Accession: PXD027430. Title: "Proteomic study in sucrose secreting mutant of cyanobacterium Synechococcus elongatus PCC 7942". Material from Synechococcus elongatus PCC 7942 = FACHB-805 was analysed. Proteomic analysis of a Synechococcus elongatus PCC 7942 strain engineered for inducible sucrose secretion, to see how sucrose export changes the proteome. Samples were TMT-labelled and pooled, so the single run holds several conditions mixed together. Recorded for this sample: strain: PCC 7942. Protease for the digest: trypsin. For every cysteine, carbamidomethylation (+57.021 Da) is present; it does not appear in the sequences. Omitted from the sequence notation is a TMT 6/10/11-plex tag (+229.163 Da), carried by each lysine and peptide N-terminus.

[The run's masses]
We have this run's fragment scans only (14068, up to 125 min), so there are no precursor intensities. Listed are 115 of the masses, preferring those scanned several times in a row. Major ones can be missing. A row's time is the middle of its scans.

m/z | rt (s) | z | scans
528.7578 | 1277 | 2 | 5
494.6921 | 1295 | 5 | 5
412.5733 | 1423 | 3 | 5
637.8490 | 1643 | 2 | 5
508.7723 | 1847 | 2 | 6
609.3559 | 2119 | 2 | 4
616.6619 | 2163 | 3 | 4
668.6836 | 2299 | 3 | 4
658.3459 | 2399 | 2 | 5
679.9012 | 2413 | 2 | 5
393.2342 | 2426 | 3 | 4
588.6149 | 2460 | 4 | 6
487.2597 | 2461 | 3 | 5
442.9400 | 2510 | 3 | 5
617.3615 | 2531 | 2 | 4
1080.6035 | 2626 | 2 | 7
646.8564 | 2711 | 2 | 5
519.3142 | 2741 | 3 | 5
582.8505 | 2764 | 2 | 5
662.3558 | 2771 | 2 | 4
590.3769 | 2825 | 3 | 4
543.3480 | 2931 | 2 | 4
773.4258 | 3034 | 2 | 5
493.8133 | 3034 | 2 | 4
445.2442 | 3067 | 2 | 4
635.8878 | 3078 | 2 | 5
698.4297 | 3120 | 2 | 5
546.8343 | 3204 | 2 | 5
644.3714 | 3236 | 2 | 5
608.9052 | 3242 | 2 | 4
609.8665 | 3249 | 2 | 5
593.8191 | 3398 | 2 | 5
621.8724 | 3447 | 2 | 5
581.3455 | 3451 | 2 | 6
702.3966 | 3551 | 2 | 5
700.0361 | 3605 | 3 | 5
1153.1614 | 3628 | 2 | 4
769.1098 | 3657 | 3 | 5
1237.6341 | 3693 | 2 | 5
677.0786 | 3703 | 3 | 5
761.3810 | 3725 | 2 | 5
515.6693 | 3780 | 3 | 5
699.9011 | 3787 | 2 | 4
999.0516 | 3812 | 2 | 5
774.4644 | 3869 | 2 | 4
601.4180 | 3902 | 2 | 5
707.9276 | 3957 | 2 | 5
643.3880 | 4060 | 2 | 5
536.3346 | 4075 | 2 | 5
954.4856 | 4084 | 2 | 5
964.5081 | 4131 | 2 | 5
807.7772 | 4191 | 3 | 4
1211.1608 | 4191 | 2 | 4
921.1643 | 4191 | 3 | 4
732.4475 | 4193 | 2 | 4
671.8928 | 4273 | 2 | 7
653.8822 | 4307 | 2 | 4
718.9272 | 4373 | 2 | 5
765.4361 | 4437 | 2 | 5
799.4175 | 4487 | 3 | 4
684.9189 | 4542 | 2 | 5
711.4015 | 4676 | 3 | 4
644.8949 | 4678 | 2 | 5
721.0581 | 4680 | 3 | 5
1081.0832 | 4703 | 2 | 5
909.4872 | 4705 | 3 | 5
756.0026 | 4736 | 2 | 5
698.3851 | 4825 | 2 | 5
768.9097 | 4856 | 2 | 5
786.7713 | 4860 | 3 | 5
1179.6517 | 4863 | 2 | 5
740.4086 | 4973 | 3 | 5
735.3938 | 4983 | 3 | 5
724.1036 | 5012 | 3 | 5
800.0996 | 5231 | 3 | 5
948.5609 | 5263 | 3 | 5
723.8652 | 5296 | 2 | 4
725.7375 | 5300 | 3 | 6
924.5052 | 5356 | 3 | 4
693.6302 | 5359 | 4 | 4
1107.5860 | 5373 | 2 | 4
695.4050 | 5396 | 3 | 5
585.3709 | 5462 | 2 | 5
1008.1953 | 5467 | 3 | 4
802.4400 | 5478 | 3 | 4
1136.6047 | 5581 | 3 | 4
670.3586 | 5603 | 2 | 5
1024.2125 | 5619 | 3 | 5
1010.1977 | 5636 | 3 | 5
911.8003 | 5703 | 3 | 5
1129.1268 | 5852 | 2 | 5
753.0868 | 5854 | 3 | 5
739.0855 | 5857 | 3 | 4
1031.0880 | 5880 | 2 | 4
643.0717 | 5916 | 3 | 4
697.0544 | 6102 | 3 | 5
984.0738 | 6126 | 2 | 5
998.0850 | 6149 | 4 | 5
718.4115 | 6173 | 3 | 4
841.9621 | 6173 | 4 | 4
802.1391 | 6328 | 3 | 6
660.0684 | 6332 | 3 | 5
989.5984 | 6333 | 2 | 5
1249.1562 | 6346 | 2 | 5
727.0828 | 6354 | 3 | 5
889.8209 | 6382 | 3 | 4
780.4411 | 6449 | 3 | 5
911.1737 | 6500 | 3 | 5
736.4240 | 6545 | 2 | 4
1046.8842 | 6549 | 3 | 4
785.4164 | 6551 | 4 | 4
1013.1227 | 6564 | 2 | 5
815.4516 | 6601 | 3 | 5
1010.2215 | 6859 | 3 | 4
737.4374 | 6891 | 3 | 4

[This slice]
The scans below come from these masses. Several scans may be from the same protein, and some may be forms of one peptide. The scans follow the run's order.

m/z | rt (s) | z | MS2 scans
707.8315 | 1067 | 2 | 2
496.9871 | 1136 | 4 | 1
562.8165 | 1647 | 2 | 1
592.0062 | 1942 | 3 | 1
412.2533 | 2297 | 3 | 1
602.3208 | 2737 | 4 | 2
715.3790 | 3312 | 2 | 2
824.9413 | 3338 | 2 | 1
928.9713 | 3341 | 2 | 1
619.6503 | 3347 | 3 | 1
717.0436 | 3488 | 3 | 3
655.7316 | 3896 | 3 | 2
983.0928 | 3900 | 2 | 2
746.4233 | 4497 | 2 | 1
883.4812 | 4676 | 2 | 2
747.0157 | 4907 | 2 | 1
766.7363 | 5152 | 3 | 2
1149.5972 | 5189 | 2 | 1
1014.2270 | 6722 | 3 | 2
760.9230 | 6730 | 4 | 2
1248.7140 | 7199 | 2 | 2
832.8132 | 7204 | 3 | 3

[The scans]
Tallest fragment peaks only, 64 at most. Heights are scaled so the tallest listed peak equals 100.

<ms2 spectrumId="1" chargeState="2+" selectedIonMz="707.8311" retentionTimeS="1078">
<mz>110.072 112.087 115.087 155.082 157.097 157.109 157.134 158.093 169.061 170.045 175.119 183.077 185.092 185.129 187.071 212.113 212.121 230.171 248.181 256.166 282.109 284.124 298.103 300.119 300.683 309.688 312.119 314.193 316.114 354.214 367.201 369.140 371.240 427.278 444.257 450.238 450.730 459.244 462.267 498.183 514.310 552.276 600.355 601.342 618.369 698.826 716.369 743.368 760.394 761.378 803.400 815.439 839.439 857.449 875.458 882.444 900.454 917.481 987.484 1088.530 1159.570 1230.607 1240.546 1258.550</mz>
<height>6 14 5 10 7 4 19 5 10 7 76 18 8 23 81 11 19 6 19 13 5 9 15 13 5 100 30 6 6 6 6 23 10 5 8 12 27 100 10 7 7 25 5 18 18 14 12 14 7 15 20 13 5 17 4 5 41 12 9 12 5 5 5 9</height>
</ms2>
Fragment assignments: none made
Rank 1: unknown

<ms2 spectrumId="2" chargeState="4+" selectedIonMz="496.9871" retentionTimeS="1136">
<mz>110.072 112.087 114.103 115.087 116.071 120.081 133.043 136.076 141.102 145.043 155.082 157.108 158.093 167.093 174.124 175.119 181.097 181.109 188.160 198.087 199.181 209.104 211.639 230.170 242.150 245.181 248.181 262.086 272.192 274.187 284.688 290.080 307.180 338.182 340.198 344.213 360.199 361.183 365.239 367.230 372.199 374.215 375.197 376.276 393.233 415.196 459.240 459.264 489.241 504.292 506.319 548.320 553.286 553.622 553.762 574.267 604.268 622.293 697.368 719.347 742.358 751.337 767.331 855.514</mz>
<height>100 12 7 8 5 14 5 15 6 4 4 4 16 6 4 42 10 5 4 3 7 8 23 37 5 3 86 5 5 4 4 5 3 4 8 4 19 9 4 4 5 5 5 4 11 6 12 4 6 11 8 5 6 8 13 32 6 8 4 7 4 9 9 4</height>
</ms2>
Fragment assignments:
  175.119 y1
  360.199 y3
  622.293 y5
  719.347 y6
  553.762 y9(2+)
  415.196 y10(3+)
  344.213 b1
  459.240 b2
  574.267 b3
  742.358 b5
  157.108 y1-18
  158.093 y1-17
  110.072 immonium H
  112.087 immonium R-17
  120.081 immonium F
  133.043 immonium C(cam)
  230.170 intact tag
Rank 1: NDDPAHACRPFDQGR
Estimated confidence: 0.99
Source protein: 3-oxoacyl-[acyl-carrier-protein] synthase 2 (Synpcc7942_0537, Q31QV0)

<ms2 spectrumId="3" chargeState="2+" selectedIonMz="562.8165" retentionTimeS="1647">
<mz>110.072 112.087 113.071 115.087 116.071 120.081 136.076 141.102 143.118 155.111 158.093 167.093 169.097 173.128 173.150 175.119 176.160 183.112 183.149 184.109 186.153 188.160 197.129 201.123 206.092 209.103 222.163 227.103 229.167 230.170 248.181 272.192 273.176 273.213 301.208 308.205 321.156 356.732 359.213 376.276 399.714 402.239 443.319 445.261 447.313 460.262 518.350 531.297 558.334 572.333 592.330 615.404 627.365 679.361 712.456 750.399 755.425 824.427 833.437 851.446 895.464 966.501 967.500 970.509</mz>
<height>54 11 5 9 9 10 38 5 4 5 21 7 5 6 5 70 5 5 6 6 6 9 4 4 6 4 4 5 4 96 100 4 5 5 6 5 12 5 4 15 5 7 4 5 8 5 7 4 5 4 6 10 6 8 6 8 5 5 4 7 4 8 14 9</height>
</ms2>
Fragment assignments:
  175.119 y1
  824.427 y8
  301.208 b1
  445.261 b3
  592.330 b4
  679.361 b5
  750.399 b6
  851.446 b7
  158.093 y1-17
  833.437 b7-18
  273.213 a1
  112.087 immonium R-17
  120.081 immonium F
  230.170 intact tag
Rank 1: ASGFSATVR
Estimated confidence: 0.99
Source protein: Biotin carboxylase (Synpcc7942_1451, Q31N88)

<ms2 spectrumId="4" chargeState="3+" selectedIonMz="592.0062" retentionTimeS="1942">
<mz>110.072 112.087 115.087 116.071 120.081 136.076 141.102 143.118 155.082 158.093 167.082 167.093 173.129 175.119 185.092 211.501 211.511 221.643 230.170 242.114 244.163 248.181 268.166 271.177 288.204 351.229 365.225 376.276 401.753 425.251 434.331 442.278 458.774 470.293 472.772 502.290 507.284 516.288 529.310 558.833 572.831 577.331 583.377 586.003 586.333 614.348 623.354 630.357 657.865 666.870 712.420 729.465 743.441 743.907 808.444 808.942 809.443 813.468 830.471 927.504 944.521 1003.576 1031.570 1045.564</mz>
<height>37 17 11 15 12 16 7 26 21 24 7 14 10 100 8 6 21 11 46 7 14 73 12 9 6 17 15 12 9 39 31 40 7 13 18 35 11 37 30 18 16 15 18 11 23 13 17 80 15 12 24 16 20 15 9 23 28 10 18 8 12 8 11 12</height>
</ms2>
Fragment assignments:
  175.119 y1
  288.204 y2
  442.278 y4
  221.643 y4(2+)
  529.310 y5
  630.357 y6
  743.441 y7
  830.471 y8
  1045.564 y10
  244.163 b2(2+)
  365.225 b4(2+)
  472.772 b6(2+)
  1031.570 b7
  516.288 b7(2+)
  572.831 b8(2+)
  623.354 b9(2+)
  666.870 b10(2+)
  743.907 b12(2+)
  158.093 y1-17
  271.177 y2-17
  425.251 y4-17
  470.293 b2-17
  583.377 b3-17
  712.420 b4-17
  813.468 b5-17
  927.504 b6-17
  507.284 b7-18(2+)
  614.348 b9-18(2+)
  657.865 b10-18(2+)
  1003.576 a7
  586.003 parent-18(3+)
  586.333 parent-17(3+)
  155.082 internal-PG
  167.082 internal-SP-18
  185.092 internal-SP
  242.114 internal-SPG
  268.166 internal-PGL
  112.087 immonium R-17
  230.170 intact tag
Rank 1: TRLETNSITSPGLR
Estimated confidence: 0.99
Source protein: Probable porin major outer membrane protein (Synpcc7942_1635, Q31MQ4)

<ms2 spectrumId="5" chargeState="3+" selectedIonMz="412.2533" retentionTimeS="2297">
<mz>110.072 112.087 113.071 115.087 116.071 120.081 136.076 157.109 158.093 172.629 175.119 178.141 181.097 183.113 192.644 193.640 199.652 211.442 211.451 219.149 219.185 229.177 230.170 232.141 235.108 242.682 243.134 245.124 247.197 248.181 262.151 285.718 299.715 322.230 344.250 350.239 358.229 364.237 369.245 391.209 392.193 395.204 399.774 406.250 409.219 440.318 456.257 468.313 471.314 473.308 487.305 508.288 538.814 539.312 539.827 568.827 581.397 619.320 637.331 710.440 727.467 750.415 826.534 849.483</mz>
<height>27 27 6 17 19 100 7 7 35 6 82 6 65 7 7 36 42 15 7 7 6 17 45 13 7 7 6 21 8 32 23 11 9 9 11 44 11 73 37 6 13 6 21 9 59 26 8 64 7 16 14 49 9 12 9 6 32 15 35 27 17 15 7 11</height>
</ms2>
Fragment assignments:
  175.119 y1
  262.151 y2
  409.219 y3
  508.288 y4
  637.331 y5
  750.415 y6
  849.483 y7
  193.640 b1(2+)
  299.715 b3(2+)
  727.467 b4
  364.237 b4(2+)
  826.534 b5
  487.305 b6(2+)
  157.109 y1-18
  158.093 y1-17
  245.124 y2-17
  391.209 y3-18
  392.193 y3-17
  619.320 y5-18
  468.313 b2-17
  581.397 b3-17
  710.440 b4-17
  406.250 parent-18(3+)
  235.108 internal-FS
  243.134 internal-LE
  112.087 immonium R-17
  120.081 immonium F
  230.170 intact tag
Rank 1: RVLEVFSR
Estimated confidence: 0.99
Source protein: Uncharacterized protein (Synpcc7942_2363, Q31KM6)

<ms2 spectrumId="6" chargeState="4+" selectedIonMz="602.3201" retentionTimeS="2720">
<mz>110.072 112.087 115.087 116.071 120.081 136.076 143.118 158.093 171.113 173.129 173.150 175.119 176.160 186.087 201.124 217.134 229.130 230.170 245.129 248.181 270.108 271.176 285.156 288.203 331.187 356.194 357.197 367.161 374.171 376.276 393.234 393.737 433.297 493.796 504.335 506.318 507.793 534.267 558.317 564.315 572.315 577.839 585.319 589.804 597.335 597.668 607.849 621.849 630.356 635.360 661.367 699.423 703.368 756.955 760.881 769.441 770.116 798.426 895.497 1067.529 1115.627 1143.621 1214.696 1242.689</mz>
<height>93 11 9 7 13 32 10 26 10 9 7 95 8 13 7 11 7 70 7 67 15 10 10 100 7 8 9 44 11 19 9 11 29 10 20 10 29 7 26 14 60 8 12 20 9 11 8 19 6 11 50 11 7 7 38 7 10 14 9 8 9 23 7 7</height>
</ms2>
Fragment assignments:
  175.119 y1
  288.203 y2
  564.315 y4
  661.367 y5
  331.187 y5(2+)
  798.426 y6
  1067.529 y9
  534.267 y9(2+)
  393.737 b5(2+)
  507.793 b7(2+)
  1143.621 b8
  572.315 b8(2+)
  1242.689 b9
  621.849 b9(2+)
  158.093 y1-17
  271.176 y2-17
  769.441 b5-17
  1115.627 a8
  1214.696 a9
  143.118 internal-LG-28
  171.113 internal-LG
  217.134 internal-PF-28
  245.129 internal-PF
  270.108 internal-PGD
  367.161 internal-PPGD
  374.171 internal-PFE
  110.072 immonium H
  112.087 immonium R-17
  120.081 immonium F
  230.170 intact tag
Rank 1: TRLGEVEEVPPGDHPFEIR
Estimated confidence: 0.99
Source protein: Biotin carboxylase (Synpcc7942_1451, Q31N88)

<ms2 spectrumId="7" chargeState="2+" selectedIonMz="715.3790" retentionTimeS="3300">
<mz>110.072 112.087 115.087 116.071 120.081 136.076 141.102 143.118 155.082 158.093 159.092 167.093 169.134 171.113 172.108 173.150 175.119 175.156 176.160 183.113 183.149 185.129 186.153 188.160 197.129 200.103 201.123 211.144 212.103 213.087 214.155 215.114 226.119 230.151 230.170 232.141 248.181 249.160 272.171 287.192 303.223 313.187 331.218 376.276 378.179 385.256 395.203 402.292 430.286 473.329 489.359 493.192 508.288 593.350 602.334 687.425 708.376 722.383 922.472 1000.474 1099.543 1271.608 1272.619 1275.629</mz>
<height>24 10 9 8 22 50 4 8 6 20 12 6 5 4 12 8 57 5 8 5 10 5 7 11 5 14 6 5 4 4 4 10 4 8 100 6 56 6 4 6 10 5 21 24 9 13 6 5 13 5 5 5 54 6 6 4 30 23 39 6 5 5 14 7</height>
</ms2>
Fragment assignments:
  175.119 y1
  232.141 y2
  395.203 y3
  508.288 y4
  722.383 y6
  1000.474 y8
  1099.543 y9
  331.218 b1
  430.286 b2
  593.350 b3
  708.376 b4
  922.472 b6
  158.093 y1-17
  215.114 y2-17
  378.179 y3-17
  303.223 a1
  402.292 a2
  493.192 internal-YDVD
  112.087 immonium R-17
  136.076 immonium Y
  230.170 intact tag
Rank 1: TVYDVDIYGR
Estimated confidence: 0.99
Source protein: Biotin carboxylase (Synpcc7942_1451, Q31N88)

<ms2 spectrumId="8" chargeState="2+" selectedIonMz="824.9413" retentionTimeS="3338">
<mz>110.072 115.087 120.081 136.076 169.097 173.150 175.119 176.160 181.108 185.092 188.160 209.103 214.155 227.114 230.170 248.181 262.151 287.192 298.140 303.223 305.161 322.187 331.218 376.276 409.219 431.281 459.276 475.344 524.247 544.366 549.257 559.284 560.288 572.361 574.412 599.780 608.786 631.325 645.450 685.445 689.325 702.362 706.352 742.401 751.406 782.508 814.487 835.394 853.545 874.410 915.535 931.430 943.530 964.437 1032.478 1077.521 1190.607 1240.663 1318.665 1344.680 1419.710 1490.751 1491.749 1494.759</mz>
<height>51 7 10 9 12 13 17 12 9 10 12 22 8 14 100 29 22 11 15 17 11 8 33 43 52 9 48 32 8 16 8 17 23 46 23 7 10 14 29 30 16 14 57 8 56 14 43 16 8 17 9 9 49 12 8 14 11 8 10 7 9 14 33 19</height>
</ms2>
Fragment assignments:
  322.187 y2
  409.219 y3
  706.352 y6
  835.394 y7
  964.437 y8
  1077.521 y9
  1190.607 y10
  1318.665 y11
  331.218 b1
  459.276 b2
  572.361 b3
  685.445 b4
  814.487 b5
  943.530 b6
  1240.663 b9
  742.401 b11(2+)
  305.161 y2-17
  689.325 y6-17
  303.223 a1
  431.281 a2
  544.366 a3
  915.535 a6
  298.140 internal-EPA
  120.081 immonium F
  230.170 intact tag
Rank 1: TQLLEEPAESRF
Estimated confidence: 0.99
Source protein: Biotin carboxylase (Synpcc7942_1451, Q31N88)
Likely also present: TNDAAGDGTTTATVLAHAVVK (3+), giving y1 376.276, y2 475.344, b3 560.288, y3 574.412, b4 631.325, y4 645.450, b5 702.362, y5 782.508, y6 853.545, b7 874.410, b8 931.430, b9 1032.478

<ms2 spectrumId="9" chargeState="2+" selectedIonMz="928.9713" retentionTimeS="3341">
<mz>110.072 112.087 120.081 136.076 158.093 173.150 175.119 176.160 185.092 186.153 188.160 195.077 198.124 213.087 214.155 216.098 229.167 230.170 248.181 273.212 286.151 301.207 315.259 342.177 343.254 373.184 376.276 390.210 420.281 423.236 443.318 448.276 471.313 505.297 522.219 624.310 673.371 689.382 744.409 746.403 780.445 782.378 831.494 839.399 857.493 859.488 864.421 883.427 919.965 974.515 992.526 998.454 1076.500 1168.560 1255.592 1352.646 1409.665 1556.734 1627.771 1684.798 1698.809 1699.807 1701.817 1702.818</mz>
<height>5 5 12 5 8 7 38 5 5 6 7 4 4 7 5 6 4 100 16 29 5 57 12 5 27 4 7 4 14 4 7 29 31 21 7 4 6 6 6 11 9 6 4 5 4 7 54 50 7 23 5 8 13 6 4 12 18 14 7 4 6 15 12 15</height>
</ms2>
Fragment assignments:
  175.119 y1
  390.210 y3
  624.310 y5
  782.378 y7
  883.427 y8
  998.454 y9
  1168.560 y11
  1255.592 y12
  1352.646 y13
  1409.665 y14
  1556.734 y15
  301.207 b1
  448.276 b2
  505.297 b3
  689.382 b5
  746.403 b6
  859.488 b7
  974.515 b8
  158.093 y1-17
  286.151 y2-17
  373.184 y3-17
  273.212 a1
  420.281 a2
  831.494 a7
  919.965 parent-18(2+)
  185.092 internal-PS
  216.098 internal-SQ
  112.087 immonium R-17
  120.081 immonium F
  230.170 intact tag
Rank 1: AFGPSGLDTGTSFSQR
Estimated confidence: 0.99
Source protein: Probable porin major outer membrane protein (Synpcc7942_1635, Q31MQ4)

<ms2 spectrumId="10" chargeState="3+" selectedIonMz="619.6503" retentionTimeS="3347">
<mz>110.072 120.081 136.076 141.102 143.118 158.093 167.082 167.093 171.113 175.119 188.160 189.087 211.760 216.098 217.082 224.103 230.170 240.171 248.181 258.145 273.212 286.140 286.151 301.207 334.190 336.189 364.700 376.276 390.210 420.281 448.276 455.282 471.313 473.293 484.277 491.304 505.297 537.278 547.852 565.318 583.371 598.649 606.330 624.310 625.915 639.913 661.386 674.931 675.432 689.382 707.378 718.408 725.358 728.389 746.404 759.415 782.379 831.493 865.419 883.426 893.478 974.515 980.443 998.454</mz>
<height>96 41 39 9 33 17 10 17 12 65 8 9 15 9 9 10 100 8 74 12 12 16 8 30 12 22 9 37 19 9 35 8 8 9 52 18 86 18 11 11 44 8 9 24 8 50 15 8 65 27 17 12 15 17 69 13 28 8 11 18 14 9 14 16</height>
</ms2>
Same neutral mass as scan 9, at another charge and at about the same time. The peaks in common include scan 9's b6, b8, y1, y3, y5, y7, y8 and y9.
Fragment assignments:
  175.119 y1
  390.210 y3
  537.278 y4
  624.310 y5
  725.358 y6
  782.379 y7
  883.426 y8
  998.454 y9
  301.207 b1
  448.276 b2
  505.297 b3
  689.382 b5
  746.404 b6
  974.515 b8
  158.093 y1-17
  286.151 y2-17
  865.419 y8-18
  980.443 y9-18
  728.389 b6-18
  273.212 a1
  420.281 a2
  661.386 a5
  718.408 a6
  258.145 internal-SGL
  286.140 internal-GLD
  120.081 immonium F
  230.170 intact tag
Rank 1: AFGPSGLDTGTSFSQR
Estimated confidence: 0.99
Source protein: Probable porin major outer membrane protein (Synpcc7942_1635, Q31MQ4)

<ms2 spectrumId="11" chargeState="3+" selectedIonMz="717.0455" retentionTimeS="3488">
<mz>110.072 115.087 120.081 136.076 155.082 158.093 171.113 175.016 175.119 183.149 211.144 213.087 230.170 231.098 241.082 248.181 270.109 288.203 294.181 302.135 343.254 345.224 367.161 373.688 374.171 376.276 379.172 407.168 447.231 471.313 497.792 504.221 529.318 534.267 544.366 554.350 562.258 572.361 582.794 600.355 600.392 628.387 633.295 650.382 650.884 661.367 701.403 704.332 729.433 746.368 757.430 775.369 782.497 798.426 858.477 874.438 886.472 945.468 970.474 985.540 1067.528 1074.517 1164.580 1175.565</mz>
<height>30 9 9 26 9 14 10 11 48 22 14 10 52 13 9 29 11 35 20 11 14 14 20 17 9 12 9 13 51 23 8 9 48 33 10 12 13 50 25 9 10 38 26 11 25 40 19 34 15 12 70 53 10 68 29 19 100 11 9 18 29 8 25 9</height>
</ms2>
Against scan 6, this peptide measures about 257.14 Da lighter. Recurring here: scan 6's y1, y2, y5, y6, y9 and y9(2+). Moved by the same mass: scan 6's b8 to 886.472 (b6 here), b9 to 985.540 (b7 here).
Fragment assignments:
  175.119 y1
  288.203 y2
  661.367 y5
  798.426 y6
  970.474 y8
  1067.528 y9
  534.267 y9(2+)
  1164.580 y10
  582.794 y10(2+)
  343.254 b1
  529.318 b3
  628.387 b4
  757.430 b5
  886.472 b6
  985.540 b7
  158.093 y1-17
  600.392 a4
  729.433 a5
  858.477 a6
  155.082 internal-PG
  270.109 internal-PGD
  294.181 internal-VPP
  367.161 internal-PPGD
  374.171 internal-PFE
  407.168 internal-PGDH
  504.221 internal-PPGDH
  110.072 immonium H
  120.081 immonium F
  230.170 intact tag
Rank 1: LGEVEEVPPGDHPFEIR
Estimated confidence: 0.99
Source protein: Biotin carboxylase (Synpcc7942_1451, Q31N88)

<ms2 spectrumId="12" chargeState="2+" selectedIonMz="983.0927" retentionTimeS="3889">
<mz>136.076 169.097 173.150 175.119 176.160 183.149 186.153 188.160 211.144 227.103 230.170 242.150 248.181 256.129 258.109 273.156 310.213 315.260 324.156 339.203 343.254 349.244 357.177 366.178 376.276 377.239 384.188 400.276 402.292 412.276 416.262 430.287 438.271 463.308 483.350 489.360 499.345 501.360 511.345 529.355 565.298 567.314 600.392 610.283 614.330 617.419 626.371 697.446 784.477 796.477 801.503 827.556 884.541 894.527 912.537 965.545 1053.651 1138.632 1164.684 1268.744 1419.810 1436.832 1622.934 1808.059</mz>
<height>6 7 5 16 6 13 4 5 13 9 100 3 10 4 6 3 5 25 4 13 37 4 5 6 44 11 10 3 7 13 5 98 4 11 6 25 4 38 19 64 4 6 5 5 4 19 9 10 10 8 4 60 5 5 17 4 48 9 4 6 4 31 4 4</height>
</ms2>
Fragment assignments:
  376.276 y1
  489.360 y2
  617.419 y3
  827.556 y5
  1053.651 y7
  1268.744 y9
  1436.832 y11
  1622.934 y13
  343.254 b1
  430.287 b2
  529.355 b3
  697.446 b5
  784.477 b6
  912.537 b7
  1138.632 b9
  600.392 y3-17
  1164.684 y8-17
  1419.810 y11-17
  412.276 b2-18
  511.345 b3-18
  894.527 b7-18
  315.260 a1
  402.292 a2
  501.360 a3
  884.541 a7
  169.097 internal-PA
  183.149 internal-PL-28
  211.144 internal-PL
  227.103 internal-PE
  242.150 internal-LQ
  256.129 internal-PAS
  324.156 internal-PEP
  339.203 internal-PLQ
  384.188 internal-PASQ
  565.298 internal-PEPLQ
  610.283 internal-PASQPE
  230.170 intact tag
Rank 1: ISVPASQPEPLQLK
Estimated confidence: 0.99
Source protein: Biotin carboxylase (Synpcc7942_1451, Q31N88)

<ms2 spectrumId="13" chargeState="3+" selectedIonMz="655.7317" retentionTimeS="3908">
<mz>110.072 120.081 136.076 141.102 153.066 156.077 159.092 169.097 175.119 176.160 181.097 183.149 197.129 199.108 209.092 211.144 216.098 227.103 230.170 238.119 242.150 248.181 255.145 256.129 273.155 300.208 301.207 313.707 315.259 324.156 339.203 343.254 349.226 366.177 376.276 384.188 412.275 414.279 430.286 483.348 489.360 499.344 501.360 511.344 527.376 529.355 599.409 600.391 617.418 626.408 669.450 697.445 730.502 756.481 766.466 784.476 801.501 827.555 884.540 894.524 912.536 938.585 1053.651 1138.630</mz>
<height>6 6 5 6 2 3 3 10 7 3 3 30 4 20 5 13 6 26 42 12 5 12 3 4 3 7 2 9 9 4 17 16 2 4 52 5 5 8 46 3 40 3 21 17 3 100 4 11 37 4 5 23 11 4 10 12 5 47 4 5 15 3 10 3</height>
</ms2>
Same neutral mass as scan 12, at another charge and at about the same time. The peaks in common include scan 12's b6, b7, b9, y1, y2, y3, y5 and y7.
Fragment assignments:
  376.276 y1
  489.360 y2
  617.418 y3
  730.502 y4
  827.555 y5
  414.279 y5(2+)
  1053.651 y7
  343.254 b1
  430.286 b2
  529.355 b3
  626.408 b4
  697.445 b5
  784.476 b6
  912.536 b7
  1138.630 b9
  599.409 y3-18
  600.391 y3-17
  938.585 y6-18
  412.275 b2-18
  511.344 b3-18
  766.466 b6-18
  894.524 b7-18
  315.259 a1
  501.360 a3
  669.450 a5
  756.481 a6
  884.540 a7
  141.102 internal-PA-28
  169.097 internal-PA
  183.149 internal-PL-28
  197.129 internal-VP
  199.108 internal-PE-28
  209.092 internal-PE-18
  211.144 internal-PL
  216.098 internal-SQ
  227.103 internal-PE
  238.119 internal-PAS-18
  242.150 internal-LQ
  256.129 internal-PAS
  324.156 internal-PEP
  339.203 internal-PLQ
  384.188 internal-PASQ
  230.170 intact tag
Rank 1: ISVPASQPEPLQLK
Estimated confidence: 0.99
Source protein: Biotin carboxylase (Synpcc7942_1451, Q31N88)

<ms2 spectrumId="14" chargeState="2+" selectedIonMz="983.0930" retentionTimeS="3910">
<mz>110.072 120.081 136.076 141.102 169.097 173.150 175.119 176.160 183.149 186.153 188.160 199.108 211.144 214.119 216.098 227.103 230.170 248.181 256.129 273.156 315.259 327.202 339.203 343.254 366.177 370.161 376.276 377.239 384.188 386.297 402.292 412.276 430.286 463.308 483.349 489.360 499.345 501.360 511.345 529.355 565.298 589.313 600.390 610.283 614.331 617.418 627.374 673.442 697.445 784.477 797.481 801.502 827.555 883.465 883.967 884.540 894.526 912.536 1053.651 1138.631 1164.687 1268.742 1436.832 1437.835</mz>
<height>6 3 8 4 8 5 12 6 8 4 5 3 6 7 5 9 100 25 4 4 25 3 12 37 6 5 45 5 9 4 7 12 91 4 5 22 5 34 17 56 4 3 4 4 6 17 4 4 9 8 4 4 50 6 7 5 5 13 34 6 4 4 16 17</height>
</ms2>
The same precursor as scan 12 and at about the same time. The peaks in common include scan 12's b9, y1, y2, y3, y5, y7, y9 and y11.
Fragment assignments:
  376.276 y1
  489.360 y2
  617.418 y3
  827.555 y5
  1053.651 y7
  1268.742 y9
  1436.832 y11
  343.254 b1
  430.286 b2
  529.355 b3
  697.445 b5
  784.477 b6
  912.536 b7
  1138.631 b9
  600.390 y3-17
  1164.687 y8-17
  412.276 b2-18
  511.345 b3-18
  894.526 b7-18
  315.259 a1
  402.292 a2
  501.360 a3
  884.540 a7
  141.102 internal-PA-28
  169.097 internal-PA
  183.149 internal-PL-28
  199.108 internal-PE-28
  211.144 internal-PL
  216.098 internal-SQ
  227.103 internal-PE
  256.129 internal-PAS
  339.203 internal-PLQ
  384.188 internal-PASQ
  565.298 internal-PEPLQ
  610.283 internal-PASQPE
  230.170 intact tag
  1437.835 y11 M+1
Rank 1: ISVPASQPEPLQLK
Estimated confidence: 0.99
Source protein: Biotin carboxylase (Synpcc7942_1451, Q31N88)

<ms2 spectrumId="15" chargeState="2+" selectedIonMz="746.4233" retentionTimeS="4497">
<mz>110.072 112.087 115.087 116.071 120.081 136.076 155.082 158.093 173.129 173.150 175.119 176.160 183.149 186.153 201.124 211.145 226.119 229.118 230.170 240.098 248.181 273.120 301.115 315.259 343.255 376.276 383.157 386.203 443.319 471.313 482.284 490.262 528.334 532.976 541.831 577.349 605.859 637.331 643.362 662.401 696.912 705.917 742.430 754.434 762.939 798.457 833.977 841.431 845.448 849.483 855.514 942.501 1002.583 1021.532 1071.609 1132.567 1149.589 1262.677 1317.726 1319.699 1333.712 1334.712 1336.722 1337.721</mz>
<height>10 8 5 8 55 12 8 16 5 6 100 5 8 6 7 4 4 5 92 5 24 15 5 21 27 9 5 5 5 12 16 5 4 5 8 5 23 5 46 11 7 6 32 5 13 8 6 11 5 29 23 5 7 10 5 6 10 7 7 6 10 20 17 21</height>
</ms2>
Fragment assignments:
  175.119 y1
  490.262 y4
  637.331 y5
  849.483 y7
  1021.532 y9
  1149.589 y10
  343.255 b1
  471.313 b2
  528.334 b3
  643.362 b4
  742.430 b5
  855.514 b6
  1002.583 b7
  1317.726 b10
  158.093 y1-17
  273.120 y2-17
  386.203 y3-17
  1132.567 y10-17
  1071.609 b8-18
  315.259 a1
  443.319 a2
  173.129 internal-SL-28
  201.124 internal-SL
  229.118 internal-LD
  301.115 internal-QGD
  112.087 immonium R-17
  120.081 immonium F
  230.170 intact tag
Rank 1: LQGDVLFSLDR
Estimated confidence: 0.99
Source protein: Probable porin major outer membrane protein (Synpcc7942_1635, Q31MQ4)

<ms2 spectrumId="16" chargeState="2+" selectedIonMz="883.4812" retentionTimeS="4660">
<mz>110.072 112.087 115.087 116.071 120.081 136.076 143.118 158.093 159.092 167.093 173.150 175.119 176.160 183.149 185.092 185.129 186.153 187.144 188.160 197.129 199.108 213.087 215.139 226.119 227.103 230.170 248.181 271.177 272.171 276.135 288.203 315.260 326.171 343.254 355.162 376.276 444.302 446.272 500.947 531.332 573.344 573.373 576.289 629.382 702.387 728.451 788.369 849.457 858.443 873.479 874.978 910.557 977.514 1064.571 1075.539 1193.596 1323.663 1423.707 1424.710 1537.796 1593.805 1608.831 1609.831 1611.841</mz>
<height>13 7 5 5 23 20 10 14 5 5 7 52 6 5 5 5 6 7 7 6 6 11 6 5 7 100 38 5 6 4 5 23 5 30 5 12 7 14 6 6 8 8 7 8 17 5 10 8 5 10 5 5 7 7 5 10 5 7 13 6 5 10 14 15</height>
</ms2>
Fragment assignments:
  175.119 y1
  288.203 y2
  573.373 y5
  1064.571 y9
  1423.707 y12
  343.254 b1
  444.302 b2
  573.344 b3
  702.387 b4
  849.457 b5
  977.514 b6
  1193.596 b8
  158.093 y1-17
  271.177 y2-17
  315.260 a1
  112.087 immonium R-17
  120.081 immonium F
  230.170 intact tag
Rank 1: LTEEFQSELATLR
Estimated confidence: 0.99
Source protein: Probable porin major outer membrane protein (Synpcc7942_1635, Q31MQ4)

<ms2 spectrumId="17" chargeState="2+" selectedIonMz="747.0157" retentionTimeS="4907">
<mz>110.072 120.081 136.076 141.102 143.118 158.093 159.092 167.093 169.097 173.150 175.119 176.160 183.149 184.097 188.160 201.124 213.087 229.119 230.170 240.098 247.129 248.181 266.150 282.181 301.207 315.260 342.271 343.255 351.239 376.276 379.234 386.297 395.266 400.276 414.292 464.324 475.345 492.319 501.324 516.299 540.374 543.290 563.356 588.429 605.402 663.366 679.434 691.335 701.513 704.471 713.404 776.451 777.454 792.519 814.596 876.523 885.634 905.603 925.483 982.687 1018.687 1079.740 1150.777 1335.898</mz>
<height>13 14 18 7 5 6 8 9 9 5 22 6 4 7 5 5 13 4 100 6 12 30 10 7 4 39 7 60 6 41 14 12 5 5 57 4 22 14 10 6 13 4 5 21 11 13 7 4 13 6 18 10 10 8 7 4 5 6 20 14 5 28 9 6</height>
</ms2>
Fragment assignments:
  376.276 y1
  475.345 y2
  588.429 y3
  701.513 y4
  814.596 y5
  885.634 y6
  982.687 y7
  1079.740 y8
  540.374 y8(2+)
  1150.777 y9
  343.255 b1
  414.292 b2
  679.434 b5
  792.519 b6
  905.603 b7
  1018.687 b8
  315.260 a1
  386.297 a2
  141.102 internal-AP-28
  169.097 internal-AP
  266.150 internal-APP
  282.181 internal-PAL
  379.234 internal-PPAL
  395.266 internal-PALL
  492.319 internal-PPALL
  605.402 internal-PPALLL
  230.170 intact tag
Rank 1: IAPPALLLVK
Estimated confidence: 0.99
Source protein: DUF3155 domain-containing protein (Synpcc7942_0452, Q31R35)

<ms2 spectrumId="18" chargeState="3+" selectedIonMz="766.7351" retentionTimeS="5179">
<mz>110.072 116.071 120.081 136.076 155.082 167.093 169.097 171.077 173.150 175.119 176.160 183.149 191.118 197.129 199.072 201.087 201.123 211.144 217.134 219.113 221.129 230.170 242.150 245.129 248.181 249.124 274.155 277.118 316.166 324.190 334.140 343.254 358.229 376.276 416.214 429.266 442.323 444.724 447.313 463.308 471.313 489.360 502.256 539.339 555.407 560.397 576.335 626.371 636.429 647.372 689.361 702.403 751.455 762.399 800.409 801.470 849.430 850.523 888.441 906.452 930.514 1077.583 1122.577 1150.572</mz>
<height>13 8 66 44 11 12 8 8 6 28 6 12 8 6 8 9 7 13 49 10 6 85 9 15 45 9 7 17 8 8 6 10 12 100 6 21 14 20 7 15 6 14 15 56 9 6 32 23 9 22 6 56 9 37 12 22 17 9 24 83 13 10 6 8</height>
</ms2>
Fragment assignments:
  376.276 y1
  539.339 y2
  702.403 y3
  801.470 y4
  930.514 y5
  1077.583 y6
  358.229 b2
  429.266 b3
  576.335 b4
  647.372 b5
  762.399 b6
  849.430 b7
  906.452 b8
  1150.572 b10
  888.441 b8-18
  1122.577 a10
  155.082 internal-GP
  191.118 internal-AF-28
  217.134 internal-PF-28
  219.113 internal-AF
  245.129 internal-PF
  249.124 internal-FE-28
  277.118 internal-FE
  316.166 internal-PFA
  334.140 internal-FAD
  120.081 immonium F
  136.076 immonium Y
  230.170 intact tag
Rank 1: GAAFADSGPFAFEVYYK
Estimated confidence: 0.99
Source protein: Probable porin major outer membrane protein (Synpcc7942_1635, Q31MQ4)

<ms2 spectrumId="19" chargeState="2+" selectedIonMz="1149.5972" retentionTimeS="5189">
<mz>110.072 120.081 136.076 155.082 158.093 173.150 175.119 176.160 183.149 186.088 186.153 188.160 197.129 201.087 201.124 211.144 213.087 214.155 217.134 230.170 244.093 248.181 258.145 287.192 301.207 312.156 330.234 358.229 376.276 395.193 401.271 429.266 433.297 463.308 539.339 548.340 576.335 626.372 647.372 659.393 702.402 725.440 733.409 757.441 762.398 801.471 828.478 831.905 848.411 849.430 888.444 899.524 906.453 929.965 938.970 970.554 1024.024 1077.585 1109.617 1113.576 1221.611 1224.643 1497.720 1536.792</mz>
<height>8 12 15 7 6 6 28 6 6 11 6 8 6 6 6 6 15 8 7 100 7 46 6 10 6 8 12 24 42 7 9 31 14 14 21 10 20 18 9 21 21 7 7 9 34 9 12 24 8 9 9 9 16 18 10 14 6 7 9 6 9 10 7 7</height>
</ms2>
Same neutral mass as scan 18, at another charge and at about the same time. Recurring here: that scan's b6, b7, b8, y1, y2, y3, y4 and y6.
Fragment assignments:
  376.276 y1
  539.339 y2
  702.402 y3
  801.471 y4
  1077.585 y6
  1536.792 y11
  287.192 b1
  358.229 b2
  429.266 b3
  576.335 b4
  647.372 b5
  762.398 b6
  849.430 b7
  906.453 b8
  1221.611 b11
  1497.720 b13
  888.444 b8-18
  330.234 a2
  401.271 a3
  548.340 a4
  120.081 immonium F
  136.076 immonium Y
  230.170 intact tag
Rank 1: GAAFADSGPFAFEVYYK
Estimated confidence: 0.99
Source protein: Probable porin major outer membrane protein (Synpcc7942_1635, Q31MQ4)

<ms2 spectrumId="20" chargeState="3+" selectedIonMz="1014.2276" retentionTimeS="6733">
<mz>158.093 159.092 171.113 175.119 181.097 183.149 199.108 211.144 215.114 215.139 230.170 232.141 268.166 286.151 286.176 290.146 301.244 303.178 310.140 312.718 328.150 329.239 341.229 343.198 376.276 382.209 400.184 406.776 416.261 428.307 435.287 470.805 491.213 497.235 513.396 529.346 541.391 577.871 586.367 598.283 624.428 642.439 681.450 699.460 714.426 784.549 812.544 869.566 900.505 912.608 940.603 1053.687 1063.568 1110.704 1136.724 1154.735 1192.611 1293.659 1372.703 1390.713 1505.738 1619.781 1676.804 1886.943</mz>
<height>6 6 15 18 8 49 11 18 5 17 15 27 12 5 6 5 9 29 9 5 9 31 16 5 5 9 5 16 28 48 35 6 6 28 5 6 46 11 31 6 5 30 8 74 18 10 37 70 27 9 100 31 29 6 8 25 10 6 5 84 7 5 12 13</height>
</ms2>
Fragment assignments:
  175.119 y1
  232.141 y2
  303.178 y3
  416.261 y4
  529.346 y5
  586.367 y6
  714.426 y7
  900.505 y8
  1063.568 y9
  1192.611 y10
  1293.659 y11
  1390.713 y12
  1505.738 y13
  1619.781 y14
  1676.804 y15
  1886.943 y17
  329.239 b1
  428.307 b2
  541.391 b3
  642.439 b4
  699.460 b5
  812.544 b6
  869.566 b7
  940.603 b8
  1053.687 b9
  1154.735 b10
  158.093 y1-17
  215.114 y2-17
  286.151 y3-17
  1372.703 y12-18
  624.428 b4-18
  681.450 b5-18
  1136.724 b10-18
  301.244 a1
  513.396 a3
  784.549 a6
  912.608 a8
  171.113 internal-GL
  181.097 internal-TP-18
  183.149 internal-PI-28
  199.108 internal-TP
  211.144 internal-PI
  215.139 internal-IT
  268.166 internal-PIG
  286.176 internal-AIT
  310.140 internal-PTE-18
  328.150 internal-PTE
  343.198 internal-GAIT
  382.209 internal-PIGN
  400.184 internal-IGND
  491.213 internal-PTEY
  497.235 internal-PIGND
  159.092 immonium W
  230.170 intact tag
Rank 1: VVITGLGAITPIGNDPTEYWQGLLAGR
Estimated confidence: 0.99
Source protein: 3-oxoacyl-[acyl-carrier-protein] synthase 2 (Synpcc7942_0537, Q31QV0)

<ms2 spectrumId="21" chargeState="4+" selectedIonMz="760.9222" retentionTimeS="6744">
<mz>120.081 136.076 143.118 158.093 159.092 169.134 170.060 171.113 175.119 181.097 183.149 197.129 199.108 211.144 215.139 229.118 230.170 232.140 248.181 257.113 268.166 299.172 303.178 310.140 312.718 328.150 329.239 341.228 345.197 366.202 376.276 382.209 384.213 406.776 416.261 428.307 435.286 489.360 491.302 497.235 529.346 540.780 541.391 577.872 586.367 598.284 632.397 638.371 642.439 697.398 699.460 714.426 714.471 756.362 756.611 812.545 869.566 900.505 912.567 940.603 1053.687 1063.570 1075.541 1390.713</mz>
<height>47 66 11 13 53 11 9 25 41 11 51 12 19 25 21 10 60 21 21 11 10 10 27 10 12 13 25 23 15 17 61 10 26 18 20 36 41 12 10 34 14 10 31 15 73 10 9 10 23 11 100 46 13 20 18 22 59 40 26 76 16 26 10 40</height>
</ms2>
The same neutral mass as scan 20, in a different charge state and at about the same time. The peaks in common include that scan's y3, y4, y5, y6, y7, y8, y9 and y12.
Fragment assignments:
  175.119 y1
  232.140 y2
  303.178 y3
  416.261 y4
  529.346 y5
  586.367 y6
  714.426 y7
  900.505 y8
  1063.570 y9
  1390.713 y12
  329.239 b1
  428.307 b2
  541.391 b3
  642.439 b4
  699.460 b5
  812.545 b6
  869.566 b7
  940.603 b8
  1053.687 b9
  158.093 y1-17
  697.398 y7-17
  143.118 internal-GL-28
  171.113 internal-GL
  181.097 internal-TP-18
  183.149 internal-PI-28
  197.129 internal-IT-18
  199.108 internal-TP
  211.144 internal-PI
  215.139 internal-IT
  268.166 internal-PIG
  299.172 internal-QGL
  310.140 internal-PTE-18
  328.150 internal-PTE
  382.209 internal-PIGN
  497.235 internal-PIGND
  136.076 immonium Y
  159.092 immonium W
  230.170 intact tag
Rank 1: VVITGLGAITPIGNDPTEYWQGLLAGR
Estimated confidence: 0.99
Source protein: 3-oxoacyl-[acyl-carrier-protein] synthase 2 (Synpcc7942_0537, Q31QV0)

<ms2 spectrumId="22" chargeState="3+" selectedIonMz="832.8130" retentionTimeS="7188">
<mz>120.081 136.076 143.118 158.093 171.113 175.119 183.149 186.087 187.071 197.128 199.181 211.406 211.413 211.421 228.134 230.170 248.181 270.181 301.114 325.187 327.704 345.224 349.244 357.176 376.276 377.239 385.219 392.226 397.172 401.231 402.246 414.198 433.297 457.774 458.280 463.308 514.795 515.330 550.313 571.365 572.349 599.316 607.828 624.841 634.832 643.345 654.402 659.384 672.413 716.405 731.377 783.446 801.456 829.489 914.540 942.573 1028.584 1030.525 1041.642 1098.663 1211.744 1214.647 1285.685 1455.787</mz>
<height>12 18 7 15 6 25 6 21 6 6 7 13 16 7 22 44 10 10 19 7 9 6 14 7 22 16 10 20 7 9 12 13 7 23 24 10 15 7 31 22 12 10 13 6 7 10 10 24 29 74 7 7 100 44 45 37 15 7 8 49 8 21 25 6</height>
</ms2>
Fragment assignments:
  175.119 y1
  345.224 y3
  402.246 y4
  515.330 y5
  572.349 y6
  659.384 y7
  716.405 y8
  829.489 y9
  942.573 y10
  1041.642 y11
  1098.663 y12
  1211.744 y13
  458.280 b2
  571.365 b3
  672.413 b4
  801.456 b5
  914.540 b6
  1028.584 b7
  1214.647 b9
  1285.685 b10
  1455.787 b12
  158.093 y1-17
  385.219 y4-17
  654.402 b4-18
  783.446 b5-18
  143.118 internal-IG-28
  171.113 internal-IG
  186.087 internal-NA
  187.071 internal-AD
  228.134 internal-LN
  270.181 internal-IGV
  301.114 internal-NAD
  357.176 internal-ELN
  414.198 internal-LNAD
  230.170 intact tag
Rank 1: LDITELNADAIGVLIGSGIGGLR
Estimated confidence: 0.99
Source protein: 3-oxoacyl-[acyl-carrier-protein] synthase 2 (Synpcc7942_0537, Q31QV0)

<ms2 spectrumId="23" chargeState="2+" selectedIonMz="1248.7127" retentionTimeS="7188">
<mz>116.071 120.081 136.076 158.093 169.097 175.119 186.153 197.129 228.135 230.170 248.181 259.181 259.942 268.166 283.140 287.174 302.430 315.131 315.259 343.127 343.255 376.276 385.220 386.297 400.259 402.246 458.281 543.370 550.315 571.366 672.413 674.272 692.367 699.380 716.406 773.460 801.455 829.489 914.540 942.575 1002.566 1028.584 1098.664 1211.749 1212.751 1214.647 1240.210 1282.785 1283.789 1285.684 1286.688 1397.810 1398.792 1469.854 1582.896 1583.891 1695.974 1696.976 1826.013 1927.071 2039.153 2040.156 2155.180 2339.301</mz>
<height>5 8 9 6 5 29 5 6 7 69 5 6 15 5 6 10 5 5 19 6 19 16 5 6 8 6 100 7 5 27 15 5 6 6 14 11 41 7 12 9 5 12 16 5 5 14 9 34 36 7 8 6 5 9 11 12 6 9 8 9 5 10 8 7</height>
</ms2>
Same neutral mass as scan 22, in a different charge state and at about the same time. Shared peaks include that scan's b10, y1, y4, y8, y9, y10, y12 and y13.
Fragment assignments:
  175.119 y1
  402.246 y4
  716.406 y8
  829.489 y9
  942.575 y10
  1098.664 y12
  1211.749 y13
  1282.785 y14
  1397.810 y15
  1582.896 y17
  1695.974 y18
  2039.153 y21
  343.255 b1
  458.281 b2
  571.366 b3
  672.413 b4
  801.455 b5
  914.540 b6
  1028.584 b7
  1214.647 b9
  1285.684 b10
  158.093 y1-17
  385.220 y4-17
  699.380 y8-17
  315.259 a1
  543.370 a3
  773.460 a5
  1240.210 parent-17(2+)
  228.135 internal-LN
  230.170 intact tag
  1212.751 y13 M+1
  1283.789 y14 M+1
  1286.688 b10 M+1
  1583.891 y17 M+1
  1696.976 y18 M+1
  2040.156 y21 M+1
Rank 1: LDITELNADAIGVLIGSGIGGLR
Estimated confidence: 0.99
Source protein: 3-oxoacyl-[acyl-carrier-protein] synthase 2 (Synpcc7942_0537, Q31QV0)

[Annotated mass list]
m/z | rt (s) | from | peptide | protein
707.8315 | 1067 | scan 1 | unknown | -
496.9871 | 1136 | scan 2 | NDDPAHACRPFDQGR | 3-oxoacyl-[acyl-carrier-protein] synthase 2 (Q31QV0)
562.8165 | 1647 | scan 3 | ASGFSATVR | Biotin carboxylase (Q31N88)
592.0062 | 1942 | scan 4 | TRLETNSITSPGLR | Probable porin major outer membrane protein (Q31MQ4)
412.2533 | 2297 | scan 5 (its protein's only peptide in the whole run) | RVLEVFSR | Uncharacterized protein (Q31KM6) (rests on one peptide)
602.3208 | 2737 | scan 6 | TRLGEVEEVPPGDHPFEIR | Biotin carboxylase (Q31N88)
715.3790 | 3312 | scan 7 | TVYDVDIYGR | Biotin carboxylase (Q31N88)
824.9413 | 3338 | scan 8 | TQLLEEPAESRF | Biotin carboxylase (Q31N88)
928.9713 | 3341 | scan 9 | AFGPSGLDTGTSFSQR | Probable porin major outer membrane protein (Q31MQ4)
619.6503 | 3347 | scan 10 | AFGPSGLDTGTSFSQR | Probable porin major outer membrane protein (Q31MQ4)
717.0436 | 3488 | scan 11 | LGEVEEVPPGDHPFEIR | Biotin carboxylase (Q31N88)
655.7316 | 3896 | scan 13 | ISVPASQPEPLQLK | Biotin carboxylase (Q31N88)
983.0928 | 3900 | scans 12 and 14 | ISVPASQPEPLQLK | Biotin carboxylase (Q31N88)
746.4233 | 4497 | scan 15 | LQGDVLFSLDR | Probable porin major outer membrane protein (Q31MQ4)
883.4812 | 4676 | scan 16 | LTEEFQSELATLR | Probable porin major outer membrane protein (Q31MQ4)
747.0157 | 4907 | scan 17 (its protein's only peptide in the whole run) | IAPPALLLVK | DUF3155 domain-containing protein (Q31R35) (rests on one peptide)
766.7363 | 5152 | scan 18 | GAAFADSGPFAFEVYYK | Probable porin major outer membrane protein (Q31MQ4)
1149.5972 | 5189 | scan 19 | GAAFADSGPFAFEVYYK | Probable porin major outer membrane protein (Q31MQ4)
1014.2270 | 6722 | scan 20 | VVITGLGAITPIGNDPTEYWQGLLAGR | 3-oxoacyl-[acyl-carrier-protein] synthase 2 (Q31QV0)
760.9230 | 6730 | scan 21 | VVITGLGAITPIGNDPTEYWQGLLAGR | 3-oxoacyl-[acyl-carrier-protein] synthase 2 (Q31QV0)
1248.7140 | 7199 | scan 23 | LDITELNADAIGVLIGSGIGGLR | 3-oxoacyl-[acyl-carrier-protein] synthase 2 (Q31QV0)
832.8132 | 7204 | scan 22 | LDITELNADAIGVLIGSGIGGLR | 3-oxoacyl-[acyl-carrier-protein] synthase 2 (Q31QV0)

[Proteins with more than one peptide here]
- Scans 2, 20, 21, 22 and 23: 3 peptides of 3-oxoacyl-[acyl-carrier-protein] synthase 2 (Synpcc7942_0537, Q31QV0). These scans cover residues 9-35, 94-116 and 216-230 of its 417 residues.
- Scans 3, 6, 7, 8, 11, 12, 13 and 14: 6 peptides of Biotin carboxylase (Synpcc7942_1451, Q31N88). These scans cover residues 74-83, 97-129 and 133-153 of its 153 residues.
- Scans 4, 9, 10, 15, 16, 18 and 19: 5 peptides of Probable porin major outer membrane protein (Synpcc7942_1635, Q31MQ4). These scans cover residues 124-136, 160-186, 203-216 and 488-504 of its 548 residues.